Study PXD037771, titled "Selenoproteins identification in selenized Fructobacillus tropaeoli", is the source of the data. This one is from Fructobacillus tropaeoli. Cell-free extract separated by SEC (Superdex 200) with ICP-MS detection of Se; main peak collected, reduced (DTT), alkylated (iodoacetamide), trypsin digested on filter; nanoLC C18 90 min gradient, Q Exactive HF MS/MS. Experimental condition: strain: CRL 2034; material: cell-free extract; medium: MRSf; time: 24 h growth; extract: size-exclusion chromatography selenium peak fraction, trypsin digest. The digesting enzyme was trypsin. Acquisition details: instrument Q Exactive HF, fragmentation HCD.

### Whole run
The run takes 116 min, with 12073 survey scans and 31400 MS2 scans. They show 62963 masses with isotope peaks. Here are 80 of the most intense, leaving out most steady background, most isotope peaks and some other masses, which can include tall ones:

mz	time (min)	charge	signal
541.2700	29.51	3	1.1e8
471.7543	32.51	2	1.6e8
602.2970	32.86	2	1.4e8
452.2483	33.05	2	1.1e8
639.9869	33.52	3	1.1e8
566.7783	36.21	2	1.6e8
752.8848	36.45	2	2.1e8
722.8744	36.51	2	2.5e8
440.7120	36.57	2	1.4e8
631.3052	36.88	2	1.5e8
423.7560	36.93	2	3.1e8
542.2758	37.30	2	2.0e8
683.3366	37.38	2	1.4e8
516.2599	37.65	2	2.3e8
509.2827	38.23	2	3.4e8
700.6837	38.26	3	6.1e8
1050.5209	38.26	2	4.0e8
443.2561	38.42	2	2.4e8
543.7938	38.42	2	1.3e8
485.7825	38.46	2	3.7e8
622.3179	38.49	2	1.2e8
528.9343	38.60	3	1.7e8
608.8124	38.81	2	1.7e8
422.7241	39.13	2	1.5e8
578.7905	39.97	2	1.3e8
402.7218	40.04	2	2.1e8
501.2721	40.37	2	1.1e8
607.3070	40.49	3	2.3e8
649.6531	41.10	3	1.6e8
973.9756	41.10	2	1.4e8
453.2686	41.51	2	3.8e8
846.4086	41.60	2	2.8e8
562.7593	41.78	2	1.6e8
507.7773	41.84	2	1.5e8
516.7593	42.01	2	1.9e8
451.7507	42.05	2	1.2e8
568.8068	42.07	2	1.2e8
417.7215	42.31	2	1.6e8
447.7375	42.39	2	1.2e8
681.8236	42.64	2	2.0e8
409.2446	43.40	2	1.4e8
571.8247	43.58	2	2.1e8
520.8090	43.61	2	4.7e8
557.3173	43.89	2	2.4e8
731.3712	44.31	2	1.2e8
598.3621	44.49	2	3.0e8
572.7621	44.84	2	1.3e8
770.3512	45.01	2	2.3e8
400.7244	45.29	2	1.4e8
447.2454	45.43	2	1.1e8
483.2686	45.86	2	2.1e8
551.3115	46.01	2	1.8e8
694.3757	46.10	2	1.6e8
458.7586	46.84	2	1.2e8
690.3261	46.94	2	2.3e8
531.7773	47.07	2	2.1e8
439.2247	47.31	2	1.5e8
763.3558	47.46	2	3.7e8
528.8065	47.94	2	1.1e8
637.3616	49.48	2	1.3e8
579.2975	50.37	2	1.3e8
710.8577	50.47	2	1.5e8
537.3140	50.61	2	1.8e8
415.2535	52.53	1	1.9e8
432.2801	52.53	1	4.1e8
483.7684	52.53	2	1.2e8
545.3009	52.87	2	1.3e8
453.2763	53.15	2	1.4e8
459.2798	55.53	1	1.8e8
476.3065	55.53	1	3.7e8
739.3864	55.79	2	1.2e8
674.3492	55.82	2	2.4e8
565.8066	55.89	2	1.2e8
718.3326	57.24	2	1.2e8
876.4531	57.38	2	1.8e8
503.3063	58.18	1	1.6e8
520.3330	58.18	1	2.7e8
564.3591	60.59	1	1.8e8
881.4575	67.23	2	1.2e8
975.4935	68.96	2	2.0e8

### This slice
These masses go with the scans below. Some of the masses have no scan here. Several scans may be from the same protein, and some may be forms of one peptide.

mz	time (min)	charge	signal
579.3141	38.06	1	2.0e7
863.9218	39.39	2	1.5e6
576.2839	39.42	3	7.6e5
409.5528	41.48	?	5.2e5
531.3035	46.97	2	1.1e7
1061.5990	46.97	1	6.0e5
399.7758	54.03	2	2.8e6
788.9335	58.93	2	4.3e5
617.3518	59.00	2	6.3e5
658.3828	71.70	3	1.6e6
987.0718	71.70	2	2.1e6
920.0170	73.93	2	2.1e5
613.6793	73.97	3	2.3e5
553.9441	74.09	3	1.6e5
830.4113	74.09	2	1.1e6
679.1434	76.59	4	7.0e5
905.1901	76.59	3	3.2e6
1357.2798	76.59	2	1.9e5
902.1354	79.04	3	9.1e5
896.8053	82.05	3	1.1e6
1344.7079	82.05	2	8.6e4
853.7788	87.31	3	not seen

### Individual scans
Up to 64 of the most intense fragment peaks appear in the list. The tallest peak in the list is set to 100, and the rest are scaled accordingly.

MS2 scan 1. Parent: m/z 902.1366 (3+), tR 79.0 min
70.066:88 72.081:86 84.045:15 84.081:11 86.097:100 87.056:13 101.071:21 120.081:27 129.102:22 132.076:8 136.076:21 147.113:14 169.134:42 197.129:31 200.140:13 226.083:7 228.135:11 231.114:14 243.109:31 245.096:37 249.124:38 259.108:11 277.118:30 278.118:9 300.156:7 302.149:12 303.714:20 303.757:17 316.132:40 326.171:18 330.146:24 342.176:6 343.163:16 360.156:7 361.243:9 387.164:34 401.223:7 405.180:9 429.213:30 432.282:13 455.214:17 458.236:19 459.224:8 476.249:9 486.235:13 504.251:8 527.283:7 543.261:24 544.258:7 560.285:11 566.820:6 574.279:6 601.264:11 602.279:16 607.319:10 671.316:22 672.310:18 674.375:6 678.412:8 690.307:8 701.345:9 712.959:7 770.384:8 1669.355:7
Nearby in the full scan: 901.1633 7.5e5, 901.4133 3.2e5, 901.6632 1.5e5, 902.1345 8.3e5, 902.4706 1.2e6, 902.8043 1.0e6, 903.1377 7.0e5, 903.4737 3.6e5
Identified fragments:
y1+ +K: 147.113
y3+ +TI: 361.243
y4+ +A: 432.282
y6+ +FV: 678.412
y10++: 566.820
b2+ +EF: 277.118
b4+ +AG: 405.180
b5+ +V: 504.251
b7+ +DA: 690.307
y1-H2O+: 129.102
b2-H2O+: 259.108
b3-H2O+: 330.146
b4-H2O+: 387.164
b5-H2O+: 486.235
b6-H2O+: 601.264
b7-H2O+: 672.310
a2+: 249.124
a5+: 476.249
internal VP-CO: 169.134
internal VP: 197.129
internal LN-CO: 200.140
internal LN: 228.135
internal NQ: 243.109
internal PM(+15.99): 245.096
internal DAL: 300.156
internal PM(+15.99)A: 316.132
internal PVE: 326.171
internal NQV: 342.176
internal AGVD: 343.163
internal ALPM(+15.99): 429.213
internal PVEE: 455.214
internal PM(+15.99)ALN: 543.261
internal PVEEF: 602.279
internal PM(+15.99)ALNQ: 671.316
internal PVEEFV: 701.345
imm. P: 70.066
imm. V: 72.081
imm. E-H2O: 84.045
imm. K-NH3: 84.081
imm. L/I: 86.097
imm. N: 87.056
imm. Q: 101.071
imm. F: 120.081
Peptide call: EFAGVDALPM(+15.99)ALNQVPVEEFVATIK, probability 90%
Protein: Malic enzyme (SfcA) (R53137_KAKDMLNK_00193, A0ABM9MMW9)

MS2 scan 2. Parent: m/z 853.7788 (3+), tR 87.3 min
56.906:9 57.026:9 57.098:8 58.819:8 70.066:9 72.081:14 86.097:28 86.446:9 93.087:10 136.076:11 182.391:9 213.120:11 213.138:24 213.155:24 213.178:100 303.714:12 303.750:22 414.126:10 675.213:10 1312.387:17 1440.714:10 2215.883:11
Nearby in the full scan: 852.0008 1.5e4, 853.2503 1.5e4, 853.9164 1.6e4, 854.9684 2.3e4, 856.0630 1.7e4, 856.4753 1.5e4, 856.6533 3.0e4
Identified fragments: none made
Peptide call: no reliable match

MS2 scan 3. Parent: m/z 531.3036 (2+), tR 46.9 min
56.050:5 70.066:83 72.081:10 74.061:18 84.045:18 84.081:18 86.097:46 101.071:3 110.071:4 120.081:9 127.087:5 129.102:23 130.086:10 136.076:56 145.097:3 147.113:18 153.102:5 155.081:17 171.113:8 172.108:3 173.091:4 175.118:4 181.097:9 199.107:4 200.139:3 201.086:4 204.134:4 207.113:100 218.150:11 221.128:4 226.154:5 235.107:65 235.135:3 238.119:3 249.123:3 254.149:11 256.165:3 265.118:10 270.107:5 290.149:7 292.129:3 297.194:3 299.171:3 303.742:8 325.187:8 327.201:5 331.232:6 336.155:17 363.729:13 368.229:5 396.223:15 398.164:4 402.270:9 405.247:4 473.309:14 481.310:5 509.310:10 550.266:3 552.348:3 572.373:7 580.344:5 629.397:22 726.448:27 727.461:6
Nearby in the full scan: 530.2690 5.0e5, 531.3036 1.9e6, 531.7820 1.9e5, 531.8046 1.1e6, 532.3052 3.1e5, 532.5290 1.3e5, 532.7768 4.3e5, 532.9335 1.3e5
Identified fragments:
y1+ +K: 147.113
y2+ +A: 218.150
y3+ +L: 331.232
y4+ +A: 402.270
y5+ +A: 473.309
y6+ +V: 572.373
y7+ +G: 629.397
y8+ +P: 726.448
y8++: 363.729
b2+ +AY: 235.107
b3+ +T: 336.155
y1-H2O+: 129.102
y1-NH3+: 130.086
y2-H2O+: 200.139
y9-H2O++: 405.247
a2+: 207.113
internal PG-CO: 127.087
internal PG: 155.081
internal VA: 171.113
internal TP-H2O: 181.097
internal TP: 199.107
internal PGV: 254.149
internal AAL: 256.165
internal YT: 265.118
internal GVAA: 299.171
internal PGVA: 325.187
internal AALA: 327.201
internal PGVAA: 396.223
internal PGVAAL: 509.310
imm. P: 70.066
imm. V: 72.081
imm. T: 74.061
imm. K-NH3: 84.081
imm. L/I: 86.097
imm. Y: 136.076
Peptide call: AYTPGVAALAK, probability 99%
Protein: Malic enzyme (SfcA) (R53137_KAKDMLNK_00193, A0ABM9MMW9)

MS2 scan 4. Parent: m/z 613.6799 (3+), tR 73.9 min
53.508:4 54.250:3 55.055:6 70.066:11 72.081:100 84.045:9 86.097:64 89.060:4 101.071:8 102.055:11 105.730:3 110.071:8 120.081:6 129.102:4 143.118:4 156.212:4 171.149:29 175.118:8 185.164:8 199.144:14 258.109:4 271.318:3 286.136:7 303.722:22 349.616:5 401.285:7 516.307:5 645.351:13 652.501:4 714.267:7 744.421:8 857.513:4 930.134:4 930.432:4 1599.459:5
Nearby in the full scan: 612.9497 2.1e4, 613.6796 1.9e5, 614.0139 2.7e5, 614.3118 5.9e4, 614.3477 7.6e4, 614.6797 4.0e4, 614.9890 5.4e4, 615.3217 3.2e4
Identified fragments:
y1+ +R: 175.118
y3+ +LL: 401.285
y4+ +D: 516.307
y5+ +E: 645.351
y6+ +V: 744.421
y7+ +L: 857.513
b2+ +VV: 199.144
a2+: 171.149
internal QE: 258.109
internal VAD: 286.136
imm. V: 72.081
imm. E-H2O: 84.045
imm. L/I: 86.097
imm. Q: 101.071
imm. E: 102.055
Peptide call: VVADVAAQEVLVEDLLR, probability 90%
Protein: HD domain protein (FTRO_0080450, A0A3F3H2I5)

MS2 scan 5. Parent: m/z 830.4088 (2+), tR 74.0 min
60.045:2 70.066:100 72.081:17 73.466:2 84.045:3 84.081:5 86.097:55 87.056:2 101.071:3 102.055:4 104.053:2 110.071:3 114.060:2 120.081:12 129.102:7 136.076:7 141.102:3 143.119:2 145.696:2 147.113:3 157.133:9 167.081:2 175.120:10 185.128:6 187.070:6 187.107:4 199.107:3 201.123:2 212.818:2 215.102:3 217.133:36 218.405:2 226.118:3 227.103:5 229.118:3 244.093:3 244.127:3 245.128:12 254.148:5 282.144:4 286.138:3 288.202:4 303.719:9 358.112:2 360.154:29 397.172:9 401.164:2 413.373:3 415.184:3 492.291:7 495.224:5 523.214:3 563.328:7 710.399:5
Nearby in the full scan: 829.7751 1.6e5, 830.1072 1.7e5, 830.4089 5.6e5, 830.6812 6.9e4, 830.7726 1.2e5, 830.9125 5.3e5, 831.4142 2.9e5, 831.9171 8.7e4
Identified fragments:
y1+ +R: 175.120
y2+ +L: 288.202
y4+ +GF: 492.291
y5+ +A: 563.328
y6+ +F: 710.399
b2+ +LA: 185.128
a2+: 157.133
internal PF-CO: 217.133
internal NE: 244.093
internal PF: 245.128
internal PFD: 360.154
internal PFDY: 523.214
imm. P: 70.066
imm. E-H2O: 84.045
imm. L/I: 86.097
imm. N: 87.056
imm. E: 102.055
imm. F: 120.081
imm. Y: 136.076
Peptide call: LAPFDYNEFAGFLR, probability 90%
Protein: Metaphase chromosome protein 1 (R53137_KAKDMLNK_01022, A0ABN9YX86)

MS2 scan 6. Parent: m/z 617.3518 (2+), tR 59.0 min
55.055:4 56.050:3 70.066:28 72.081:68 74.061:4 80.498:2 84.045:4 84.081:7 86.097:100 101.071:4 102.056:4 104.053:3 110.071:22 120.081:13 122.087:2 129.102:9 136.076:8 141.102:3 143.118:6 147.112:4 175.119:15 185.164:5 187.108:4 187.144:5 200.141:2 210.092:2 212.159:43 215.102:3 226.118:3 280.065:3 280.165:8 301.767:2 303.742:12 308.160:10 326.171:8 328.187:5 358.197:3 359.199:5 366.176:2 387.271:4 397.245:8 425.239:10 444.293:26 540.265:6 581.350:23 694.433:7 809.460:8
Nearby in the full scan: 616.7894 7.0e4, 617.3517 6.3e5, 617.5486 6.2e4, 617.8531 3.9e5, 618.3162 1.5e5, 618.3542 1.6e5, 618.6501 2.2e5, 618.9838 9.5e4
Identified fragments:
y1+ +R: 175.119
y3+ +VI: 387.271
y4+ +G: 444.293
y5+ +H: 581.350
y6+ +I: 694.433
y7+ +D: 809.460
b3+ +(-17.03)-QTL: 326.171
b4+ +V: 425.239
b5+ +D: 540.265
b3-H2O+: 308.160
a1+: 84.045
a4+: 397.245
internal VD-CO: 187.108
internal VD: 215.102
internal LVD: 328.187
internal DIH: 366.176
imm. V: 72.081
imm. T: 74.061
imm. L/I: 86.097
imm. Q: 101.071
imm. H: 110.071
Peptide call: (-17.03)-QTLVDIHGVIR, probability 99%
Protein: Malic enzyme (SfcA) (R53137_KAKDMLNK_00193, A0ABM9MMW9)

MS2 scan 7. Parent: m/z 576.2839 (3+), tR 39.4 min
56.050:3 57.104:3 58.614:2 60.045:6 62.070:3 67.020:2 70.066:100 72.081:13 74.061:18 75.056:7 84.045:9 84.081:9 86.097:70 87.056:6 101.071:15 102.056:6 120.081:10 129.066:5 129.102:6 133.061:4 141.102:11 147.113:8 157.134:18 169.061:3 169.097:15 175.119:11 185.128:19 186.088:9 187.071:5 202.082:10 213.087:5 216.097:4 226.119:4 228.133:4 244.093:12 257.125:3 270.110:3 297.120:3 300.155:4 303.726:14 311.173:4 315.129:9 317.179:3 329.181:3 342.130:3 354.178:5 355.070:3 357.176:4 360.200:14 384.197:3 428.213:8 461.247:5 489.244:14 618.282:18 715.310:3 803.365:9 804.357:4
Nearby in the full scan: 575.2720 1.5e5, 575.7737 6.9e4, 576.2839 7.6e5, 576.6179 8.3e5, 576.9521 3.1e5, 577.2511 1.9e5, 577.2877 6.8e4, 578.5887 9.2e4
Identified fragments:
y1+ +R: 175.119
y3+ +GQ: 360.200
y4+ +E: 489.244
y5+ +E: 618.282
y7+ +GQ: 803.365
b2+ +LA: 185.128
b3+ +D: 300.155
b4+ +Q: 428.213
a2+: 157.134
internal AG: 129.066
internal PA-CO: 141.102
internal PA: 169.097
internal GQ: 186.088
internal AD: 187.071
internal NT: 216.097
internal PAG: 226.119
internal LN: 228.133
internal DQ: 244.093
internal AGQ: 257.125
internal LNT-H2O: 311.173
internal ADQ: 315.129
internal LNT: 329.181
internal PAGQ: 354.178
internal DQL: 357.176
imm. P: 70.066
imm. T: 74.061
imm. E-H2O: 84.045
imm. L/I: 86.097
imm. N: 87.056
imm. Q: 101.071
imm. E: 102.056
Peptide call: LADQLNTPAGQEEGQR, probability 99%
Protein: HD domain protein (FTRO_0080450, A0A3F3H2I5)

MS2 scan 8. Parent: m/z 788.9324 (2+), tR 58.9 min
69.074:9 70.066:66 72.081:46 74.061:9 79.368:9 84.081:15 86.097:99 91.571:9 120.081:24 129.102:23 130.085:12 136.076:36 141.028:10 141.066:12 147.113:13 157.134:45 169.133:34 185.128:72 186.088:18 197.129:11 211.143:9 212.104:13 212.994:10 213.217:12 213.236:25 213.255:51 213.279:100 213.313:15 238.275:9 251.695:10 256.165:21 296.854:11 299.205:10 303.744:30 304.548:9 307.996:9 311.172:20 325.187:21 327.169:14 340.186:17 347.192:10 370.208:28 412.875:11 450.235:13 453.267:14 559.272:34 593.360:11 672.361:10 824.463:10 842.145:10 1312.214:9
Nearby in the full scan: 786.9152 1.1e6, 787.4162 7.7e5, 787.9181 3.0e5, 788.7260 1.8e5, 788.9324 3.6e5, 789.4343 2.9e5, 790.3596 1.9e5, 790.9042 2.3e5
Identified fragments:
y1+ +K: 147.113
y3+ +EA: 347.192
y5+ +PD: 559.272
y6+ +L: 672.361
b2+ +AL: 185.128
b3+ +A: 256.165
b4+ +N: 370.208
y1-H2O+: 129.102
y1-NH3+: 130.085
b5-NH3+: 450.235
a2+: 157.134
internal PV-CO: 169.133
internal AN: 186.088
internal PV: 197.129
internal LP: 211.143
internal NP: 212.104
internal NPV: 311.172
internal PEI: 340.186
imm. P: 70.066
imm. V: 72.081
imm. K-NH3: 84.081
imm. L/I: 86.097
Peptide call: ALANPVPEILPDEAK, probability 99%
Protein: Malic enzyme (SfcA) (R53137_KAKDMLNK_00193, A0ABM9MMW9)

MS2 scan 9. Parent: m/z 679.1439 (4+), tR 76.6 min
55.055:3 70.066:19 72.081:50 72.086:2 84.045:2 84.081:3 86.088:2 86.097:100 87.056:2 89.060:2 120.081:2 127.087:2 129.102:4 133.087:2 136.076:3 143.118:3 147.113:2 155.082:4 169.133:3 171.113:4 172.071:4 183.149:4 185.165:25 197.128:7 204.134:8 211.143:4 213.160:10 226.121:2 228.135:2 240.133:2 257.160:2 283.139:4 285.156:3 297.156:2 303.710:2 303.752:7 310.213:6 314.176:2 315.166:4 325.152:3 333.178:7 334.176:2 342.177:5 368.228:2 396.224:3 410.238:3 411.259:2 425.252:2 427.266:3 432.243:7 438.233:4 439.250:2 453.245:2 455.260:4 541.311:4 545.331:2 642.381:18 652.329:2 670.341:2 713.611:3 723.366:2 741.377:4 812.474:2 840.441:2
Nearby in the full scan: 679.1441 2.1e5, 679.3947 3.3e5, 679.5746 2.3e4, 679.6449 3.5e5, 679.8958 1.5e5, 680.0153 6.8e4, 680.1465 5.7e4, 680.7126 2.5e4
Identified fragments:
y1+ +K: 147.113
y2+ +G: 204.134
y3+ +E: 333.178
y4+ +V: 432.243
y5+ +I: 545.331
y6+ +P: 642.381
b2+ +LV: 213.160
b3+ +P: 310.213
y1-H2O+: 129.102
y3-H2O+: 315.166
a2+: 185.165
internal GP-CO: 127.087
internal AV-CO: 143.118
internal GP: 155.082
internal VP-CO: 169.133
internal AV: 171.113
internal GN: 172.071
internal LP-CO: 183.149
internal VP: 197.128
internal LP: 211.143
internal PGA: 226.121
internal NI: 228.135
internal GPGA: 283.139
internal LGN: 285.156
internal GLGN: 342.177
internal PGAGL: 396.224
internal PVIT: 411.259
imm. P: 70.066
imm. V: 72.081
imm. E-H2O: 84.045
imm. K-NH3: 84.081
imm. L/I: 86.097
imm. N: 87.056
Peptide call: LVPVITDGSAVLGLGNIGPGAGLPIVEGK, probability 90%
Protein: Malic enzyme (SfcA) (R53137_KAKDMLNK_00193, A0ABM9MMW9)

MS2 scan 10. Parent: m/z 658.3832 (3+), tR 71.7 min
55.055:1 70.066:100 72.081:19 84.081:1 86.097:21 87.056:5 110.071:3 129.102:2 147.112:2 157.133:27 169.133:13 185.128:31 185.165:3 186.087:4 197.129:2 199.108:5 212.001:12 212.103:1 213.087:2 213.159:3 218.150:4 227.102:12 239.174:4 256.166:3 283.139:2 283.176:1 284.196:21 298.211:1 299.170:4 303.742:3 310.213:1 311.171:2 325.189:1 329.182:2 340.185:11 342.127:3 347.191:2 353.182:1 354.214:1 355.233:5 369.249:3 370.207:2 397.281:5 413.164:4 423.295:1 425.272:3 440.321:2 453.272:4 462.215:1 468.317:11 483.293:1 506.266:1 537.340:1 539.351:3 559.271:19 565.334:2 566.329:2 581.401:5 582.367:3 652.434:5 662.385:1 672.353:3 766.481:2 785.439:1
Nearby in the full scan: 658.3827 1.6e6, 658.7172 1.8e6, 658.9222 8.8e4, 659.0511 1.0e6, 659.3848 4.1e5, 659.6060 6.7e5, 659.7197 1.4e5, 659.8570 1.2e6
Relative to scan 8, this peptide measures about 396.28 Da heavier. Recurring here: that scan's b2+, y1+, y3+, y5+ and y6+. Shifted by that mass: scan 8's b3+ to 652.434 (b7+ here), b4+ to 766.481 (b8+ here).
Identified fragments:
y1+ +K: 147.112
y2+ +A: 218.150
y3+ +E: 347.191
y4+ +D: 462.215
y5+ +P: 559.271
y6+ +L: 672.353
y7+ +I: 785.439
y9++ +PE: 506.266
b2+ +AI: 185.128
b3+ +V: 284.196
b4+ +L: 397.281
b5+ +A: 468.317
b6+ +L: 581.401
b7+ +A: 652.434
b8+ +N: 766.481
y1-H2O+: 129.102
y3-H2O+: 329.182
a2+: 157.133
a5+: 440.321
internal PV-CO: 169.133
internal IV-CO: 185.165
internal AN: 186.087
internal PV: 197.129
internal PE-CO: 199.108
internal NP: 212.103
internal PD: 213.087
internal IV: 213.159
internal PE: 227.102
internal ALA: 256.166
internal ANP: 283.139
internal LAL: 298.211
internal LAN: 299.170
internal NPV: 311.171
internal PEI: 340.185
internal PDE: 342.127
internal LALA: 369.249
internal ALAN: 370.207
internal PDEA: 413.164
internal PEIL: 453.272
imm. P: 70.066
imm. V: 72.081
imm. K-NH3: 84.081
imm. L/I: 86.097
imm. N: 87.056
Peptide call: AIVLALANPVPEILPDEAK, probability 99%
Protein: Malic enzyme (SfcA) (R53137_KAKDMLNK_00193, A0ABM9MMW9)

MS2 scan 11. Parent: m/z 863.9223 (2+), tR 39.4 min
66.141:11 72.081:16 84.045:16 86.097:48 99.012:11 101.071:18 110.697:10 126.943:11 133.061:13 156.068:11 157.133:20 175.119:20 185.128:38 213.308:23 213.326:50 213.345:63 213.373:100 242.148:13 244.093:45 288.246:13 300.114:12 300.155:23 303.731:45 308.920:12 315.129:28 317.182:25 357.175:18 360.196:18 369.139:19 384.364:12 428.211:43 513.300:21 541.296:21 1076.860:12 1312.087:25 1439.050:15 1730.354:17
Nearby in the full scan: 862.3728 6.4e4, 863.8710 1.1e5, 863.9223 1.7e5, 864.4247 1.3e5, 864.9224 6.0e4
The same neutral mass as scan 7, at another charge and at about the same time. Shared peaks include that scan's b2+, b3+, b4+, y1+ and y3+.
Identified fragments:
y1+ +R: 175.119
y3+ +GQ: 360.196
b2+ +LA: 185.128
b3+ +D: 300.155
b4+ +Q: 428.211
b5+ +L: 541.296
a2+: 157.133
a5+: 513.300
internal ADQ: 315.129
internal DQL: 357.175
imm. E-H2O: 84.045
imm. L/I: 86.097
imm. Q: 101.071
Peptide call: LADQLNTPAGQEEGQR, probability 90%
Protein: HD domain protein (FTRO_0080450, A0A3F3H2I5)

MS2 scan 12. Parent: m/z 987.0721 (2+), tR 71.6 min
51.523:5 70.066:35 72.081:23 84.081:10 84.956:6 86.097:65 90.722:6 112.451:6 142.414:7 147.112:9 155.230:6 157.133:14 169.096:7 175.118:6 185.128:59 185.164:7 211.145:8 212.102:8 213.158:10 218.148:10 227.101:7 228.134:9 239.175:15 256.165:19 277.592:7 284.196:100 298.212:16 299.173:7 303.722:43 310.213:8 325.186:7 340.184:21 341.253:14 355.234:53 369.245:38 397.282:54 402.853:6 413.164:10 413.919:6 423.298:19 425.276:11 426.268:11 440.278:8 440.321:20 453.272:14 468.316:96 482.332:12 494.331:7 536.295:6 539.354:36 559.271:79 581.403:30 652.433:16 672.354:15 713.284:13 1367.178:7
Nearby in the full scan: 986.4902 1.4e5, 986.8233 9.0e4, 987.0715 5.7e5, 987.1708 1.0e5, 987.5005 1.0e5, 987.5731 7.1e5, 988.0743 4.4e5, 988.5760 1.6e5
Same neutral mass as scan 10, in a different charge state and at about the same time. The peaks in common include scan 10's b4+, b5+, b6+, b7+, y1+, y2+, y5+ and y6+.
Identified fragments:
y1+ +K: 147.112
y2+ +A: 218.148
y5+ +PDE: 559.271
y6+ +L: 672.354
b2+ +AI: 185.128
b3+ +V: 284.196
b4+ +L: 397.282
b5+ +A: 468.316
b6+ +L: 581.403
b7+ +A: 652.433
a2+: 157.133
a5+: 440.321
internal IV-CO: 185.164
internal LP: 211.145
internal NP: 212.102
internal IV: 213.158
internal PE: 227.101
internal ALA: 256.165
internal LAL: 298.212
internal LAN: 299.173
internal PEI: 340.184
internal PDEA: 413.164
internal PEIL: 453.272
imm. P: 70.066
imm. V: 72.081
imm. K-NH3: 84.081
imm. L/I: 86.097
Peptide call: AIVLALANPVPEILPDEAK, probability 99%
Protein: Malic enzyme (SfcA) (R53137_KAKDMLNK_00193, A0ABM9MMW9)

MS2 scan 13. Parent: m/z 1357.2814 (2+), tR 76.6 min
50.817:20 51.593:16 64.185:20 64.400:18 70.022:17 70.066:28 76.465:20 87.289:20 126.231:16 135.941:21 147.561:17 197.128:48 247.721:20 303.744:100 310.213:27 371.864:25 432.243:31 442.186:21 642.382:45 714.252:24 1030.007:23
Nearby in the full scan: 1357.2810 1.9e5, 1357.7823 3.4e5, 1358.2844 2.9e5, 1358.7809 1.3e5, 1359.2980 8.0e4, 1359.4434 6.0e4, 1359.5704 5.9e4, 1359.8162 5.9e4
The same neutral mass as scan 9, in a different charge state and at about the same time. Recurring here: scan 9's b3+, y4+ and y6+.
Identified fragments:
y4+: 432.243
y6+ +PI: 642.382
b3+ +LVP: 310.213
imm. P: 70.066
Peptide call: LVPVITDGSAVLGLGNIGPGAGLPIVEGK, probability 60%
Protein: Malic enzyme (SfcA) (R53137_KAKDMLNK_00193, A0ABM9MMW9), if the peptide is right

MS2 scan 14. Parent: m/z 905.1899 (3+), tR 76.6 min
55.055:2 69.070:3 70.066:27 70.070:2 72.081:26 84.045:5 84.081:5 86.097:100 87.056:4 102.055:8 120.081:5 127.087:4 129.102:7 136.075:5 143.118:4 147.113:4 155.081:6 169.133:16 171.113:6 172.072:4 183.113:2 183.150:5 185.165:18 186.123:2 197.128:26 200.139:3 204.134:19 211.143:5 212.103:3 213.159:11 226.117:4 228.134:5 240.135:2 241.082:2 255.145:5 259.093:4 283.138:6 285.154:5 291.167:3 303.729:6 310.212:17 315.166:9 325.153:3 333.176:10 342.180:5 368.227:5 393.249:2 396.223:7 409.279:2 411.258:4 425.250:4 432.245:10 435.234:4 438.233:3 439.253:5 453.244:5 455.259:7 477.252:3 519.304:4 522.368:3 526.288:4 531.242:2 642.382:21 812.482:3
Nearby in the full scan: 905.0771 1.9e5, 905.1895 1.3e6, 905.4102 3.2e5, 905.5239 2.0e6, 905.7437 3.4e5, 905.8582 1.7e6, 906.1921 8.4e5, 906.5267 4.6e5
The same neutral mass as scan 9, in a different charge state and at about the same time. The peaks in common include that scan's b2+, b3+, y1+, y2+, y3+, y4+ and y6+.
Identified fragments:
y1+ +K: 147.113
y2+ +G: 204.134
y3+ +E: 333.176
y4+ +V: 432.245
y6+ +PI: 642.382
y8+ +GL: 812.482
y11++ +PGA: 519.304
b2+ +LV: 213.159
b3+ +P: 310.212
b4+ +V: 409.279
b5+ +I: 522.368
y1-H2O+: 129.102
y2-H2O+: 186.123
y3-H2O+: 315.166
a2+: 185.165
internal GP-CO: 127.087
internal AV-CO: 143.118
internal GP: 155.081
internal VP-CO: 169.133
internal AV: 171.113
internal GN: 172.072
internal LP-CO: 183.150
internal VP: 197.128
internal NI-CO: 200.139
internal LP: 211.143
internal GPG: 212.103
internal PGA: 226.117
internal NI: 228.134
internal GPGA: 283.138
internal LGN: 285.154
internal GLGN: 342.180
internal PGAGL: 396.223
internal PVIT: 411.258
internal PIVE: 439.253
internal PVITD: 526.288
imm. P: 70.066
imm. V: 72.081
imm. E-H2O: 84.045
imm. K-NH3: 84.081
imm. L/I: 86.097
imm. N: 87.056
imm. E: 102.055
Peptide call: LVPVITDGSAVLGLGNIGPGAGLPIVEGK, probability 90%
Protein: Malic enzyme (SfcA) (R53137_KAKDMLNK_00193, A0ABM9MMW9)

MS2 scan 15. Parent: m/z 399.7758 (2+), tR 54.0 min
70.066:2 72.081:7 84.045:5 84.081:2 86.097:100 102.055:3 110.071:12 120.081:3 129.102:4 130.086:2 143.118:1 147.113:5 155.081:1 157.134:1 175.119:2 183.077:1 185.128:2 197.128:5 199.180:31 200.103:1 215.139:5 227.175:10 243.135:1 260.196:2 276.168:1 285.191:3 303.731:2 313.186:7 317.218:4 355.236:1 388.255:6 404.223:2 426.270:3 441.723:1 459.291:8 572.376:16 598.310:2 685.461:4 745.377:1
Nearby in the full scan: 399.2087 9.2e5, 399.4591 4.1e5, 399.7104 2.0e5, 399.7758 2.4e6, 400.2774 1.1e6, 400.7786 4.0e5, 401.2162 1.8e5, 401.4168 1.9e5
Identified fragments:
y1+ +K: 147.113
y2+ +I: 260.196
y3+ +G: 317.218
y4+ +A: 388.255
y5+ +A: 459.291
y6+ +L: 572.376
y7+ +L: 685.461
b2+ +LL: 227.175
y1-H2O+: 129.102
y1-NH3+: 130.086
a2+: 199.180
internal LA-CO: 157.134
internal LA: 185.128
internal AAG: 200.103
internal LAAG: 313.186
imm. K-NH3: 84.081
imm. L/I: 86.097
Peptide call: LLLAAGIK, probability 99%
Protein: Malic enzyme (SfcA) (R53137_KAKDMLNK_00193, A0ABM9MMW9)

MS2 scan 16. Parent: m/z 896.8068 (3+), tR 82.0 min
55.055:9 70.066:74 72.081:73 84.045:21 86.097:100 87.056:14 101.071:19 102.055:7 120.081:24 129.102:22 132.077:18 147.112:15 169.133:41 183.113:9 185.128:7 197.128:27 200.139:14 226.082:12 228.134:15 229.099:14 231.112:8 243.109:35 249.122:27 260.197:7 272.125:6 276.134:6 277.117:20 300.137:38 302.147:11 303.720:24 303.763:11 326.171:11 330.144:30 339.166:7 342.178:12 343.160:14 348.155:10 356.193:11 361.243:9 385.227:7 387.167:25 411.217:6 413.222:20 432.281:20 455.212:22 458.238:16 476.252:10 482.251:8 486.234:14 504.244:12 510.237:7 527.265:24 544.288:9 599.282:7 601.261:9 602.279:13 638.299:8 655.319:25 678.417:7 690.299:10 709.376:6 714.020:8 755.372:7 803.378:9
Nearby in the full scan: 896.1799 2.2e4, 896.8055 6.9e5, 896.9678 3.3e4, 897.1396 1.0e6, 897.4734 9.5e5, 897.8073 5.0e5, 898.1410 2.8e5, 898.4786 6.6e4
Against scan 1, this peptide measures about 15.99 Da lighter. Recurring here: that scan's b2+, b5+, b7+, y1+, y3+, y4+ and y6+.
Identified fragments:
y1+ +K: 147.112
y2+ +I: 260.197
y3+ +T: 361.243
y4+ +A: 432.281
y6+ +FV: 678.417
b2+ +EF: 277.117
b3+ +A: 348.155
b5+ +GV: 504.244
b7+ +DA: 690.299
y1-H2O+: 129.102
b3-H2O+: 330.144
b4-H2O+: 387.167
b5-H2O+: 486.234
b6-H2O+: 601.261
a1+: 102.055
a2+: 249.122
a5+: 476.252
internal VP-CO: 169.133
internal AL: 185.128
internal VP: 197.128
internal LN-CO: 200.139
internal LN: 228.134
internal PM: 229.099
internal NQ: 243.109
internal GVD: 272.125
internal FAG: 276.134
internal PMA: 300.137
internal PVE: 326.171
internal NQV: 342.178
internal AGVD: 343.160
internal LNQ: 356.193
internal ALPM: 413.222
internal PVEE: 455.212
internal PMALN: 527.265
internal PVEEF: 602.279
internal PMALNQ: 655.319
imm. P: 70.066
imm. V: 72.081
imm. E-H2O: 84.045
imm. L/I: 86.097
imm. N: 87.056
imm. Q: 101.071
imm. F: 120.081
Peptide call: EFAGVDALPMALNQVPVEEFVATIK, probability 90%
Protein: Malic enzyme (SfcA) (R53137_KAKDMLNK_00193, A0ABM9MMW9)

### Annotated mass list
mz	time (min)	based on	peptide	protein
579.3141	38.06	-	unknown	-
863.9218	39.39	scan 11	LADQLNTPAGQEEGQR	HD domain protein (A0A3F3H2I5)
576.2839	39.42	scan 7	LADQLNTPAGQEEGQR	HD domain protein (A0A3F3H2I5)
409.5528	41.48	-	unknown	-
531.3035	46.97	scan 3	AYTPGVAALAK	Malic enzyme (SfcA) (A0ABM9MMW9)
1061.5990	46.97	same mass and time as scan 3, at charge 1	AYTPGVAALAK	Malic enzyme (SfcA) (A0ABM9MMW9)
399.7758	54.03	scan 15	LLLAAGIK	Malic enzyme (SfcA) (A0ABM9MMW9)
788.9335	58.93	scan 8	ALANPVPEILPDEAK	Malic enzyme (SfcA) (A0ABM9MMW9)
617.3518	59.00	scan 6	(-17.03)-QTLVDIHGVIR	Malic enzyme (SfcA) (A0ABM9MMW9)
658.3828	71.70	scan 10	AIVLALANPVPEILPDEAK	Malic enzyme (SfcA) (A0ABM9MMW9)
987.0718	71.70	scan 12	AIVLALANPVPEILPDEAK	Malic enzyme (SfcA) (A0ABM9MMW9)
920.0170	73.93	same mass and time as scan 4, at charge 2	VVADVAAQEVLVEDLLR	HD domain protein (A0A3F3H2I5)
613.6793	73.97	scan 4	VVADVAAQEVLVEDLLR	HD domain protein (A0A3F3H2I5)
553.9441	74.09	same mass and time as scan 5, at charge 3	LAPFDYNEFAGFLR	Metaphase chromosome protein 1 (A0ABN9YX86)
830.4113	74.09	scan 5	LAPFDYNEFAGFLR	Metaphase chromosome protein 1 (A0ABN9YX86)
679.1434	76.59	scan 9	LVPVITDGSAVLGLGNIGPGAGLPIVEGK	Malic enzyme (SfcA) (A0ABM9MMW9)
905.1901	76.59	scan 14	LVPVITDGSAVLGLGNIGPGAGLPIVEGK	Malic enzyme (SfcA) (A0ABM9MMW9)
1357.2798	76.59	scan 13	LVPVITDGSAVLGLGNIGPGAGLPIVEGK (uncertain)	Malic enzyme (SfcA) (A0ABM9MMW9), if the peptide is right
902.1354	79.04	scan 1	EFAGVDALPM(+15.99)ALNQVPVEEFVATIK	Malic enzyme (SfcA) (A0ABM9MMW9)
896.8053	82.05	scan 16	EFAGVDALPMALNQVPVEEFVATIK	Malic enzyme (SfcA) (A0ABM9MMW9)
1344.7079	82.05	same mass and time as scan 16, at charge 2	EFAGVDALPMALNQVPVEEFVATIK	Malic enzyme (SfcA) (A0ABM9MMW9)
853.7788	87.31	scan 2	unknown	-

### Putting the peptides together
- Scans 1, 3, 6, 8, 9, 10, 12, 14, 15 and 16: 7 peptides of Malic enzyme (SfcA) (R53137_KAKDMLNK_00193, A0ABM9MMW9). These scans cover residues 35-45, 63-91, 97-121, 202-209, 211-221 and 277-295 of its 383 residues. Scan 13 may belong here too.
- Scans 4, 7 and 11: 2 peptides of HD domain protein (FTRO_0080450, A0A3F3H2I5). These scans cover residues 68-84 and 184-199 of its 226 residues.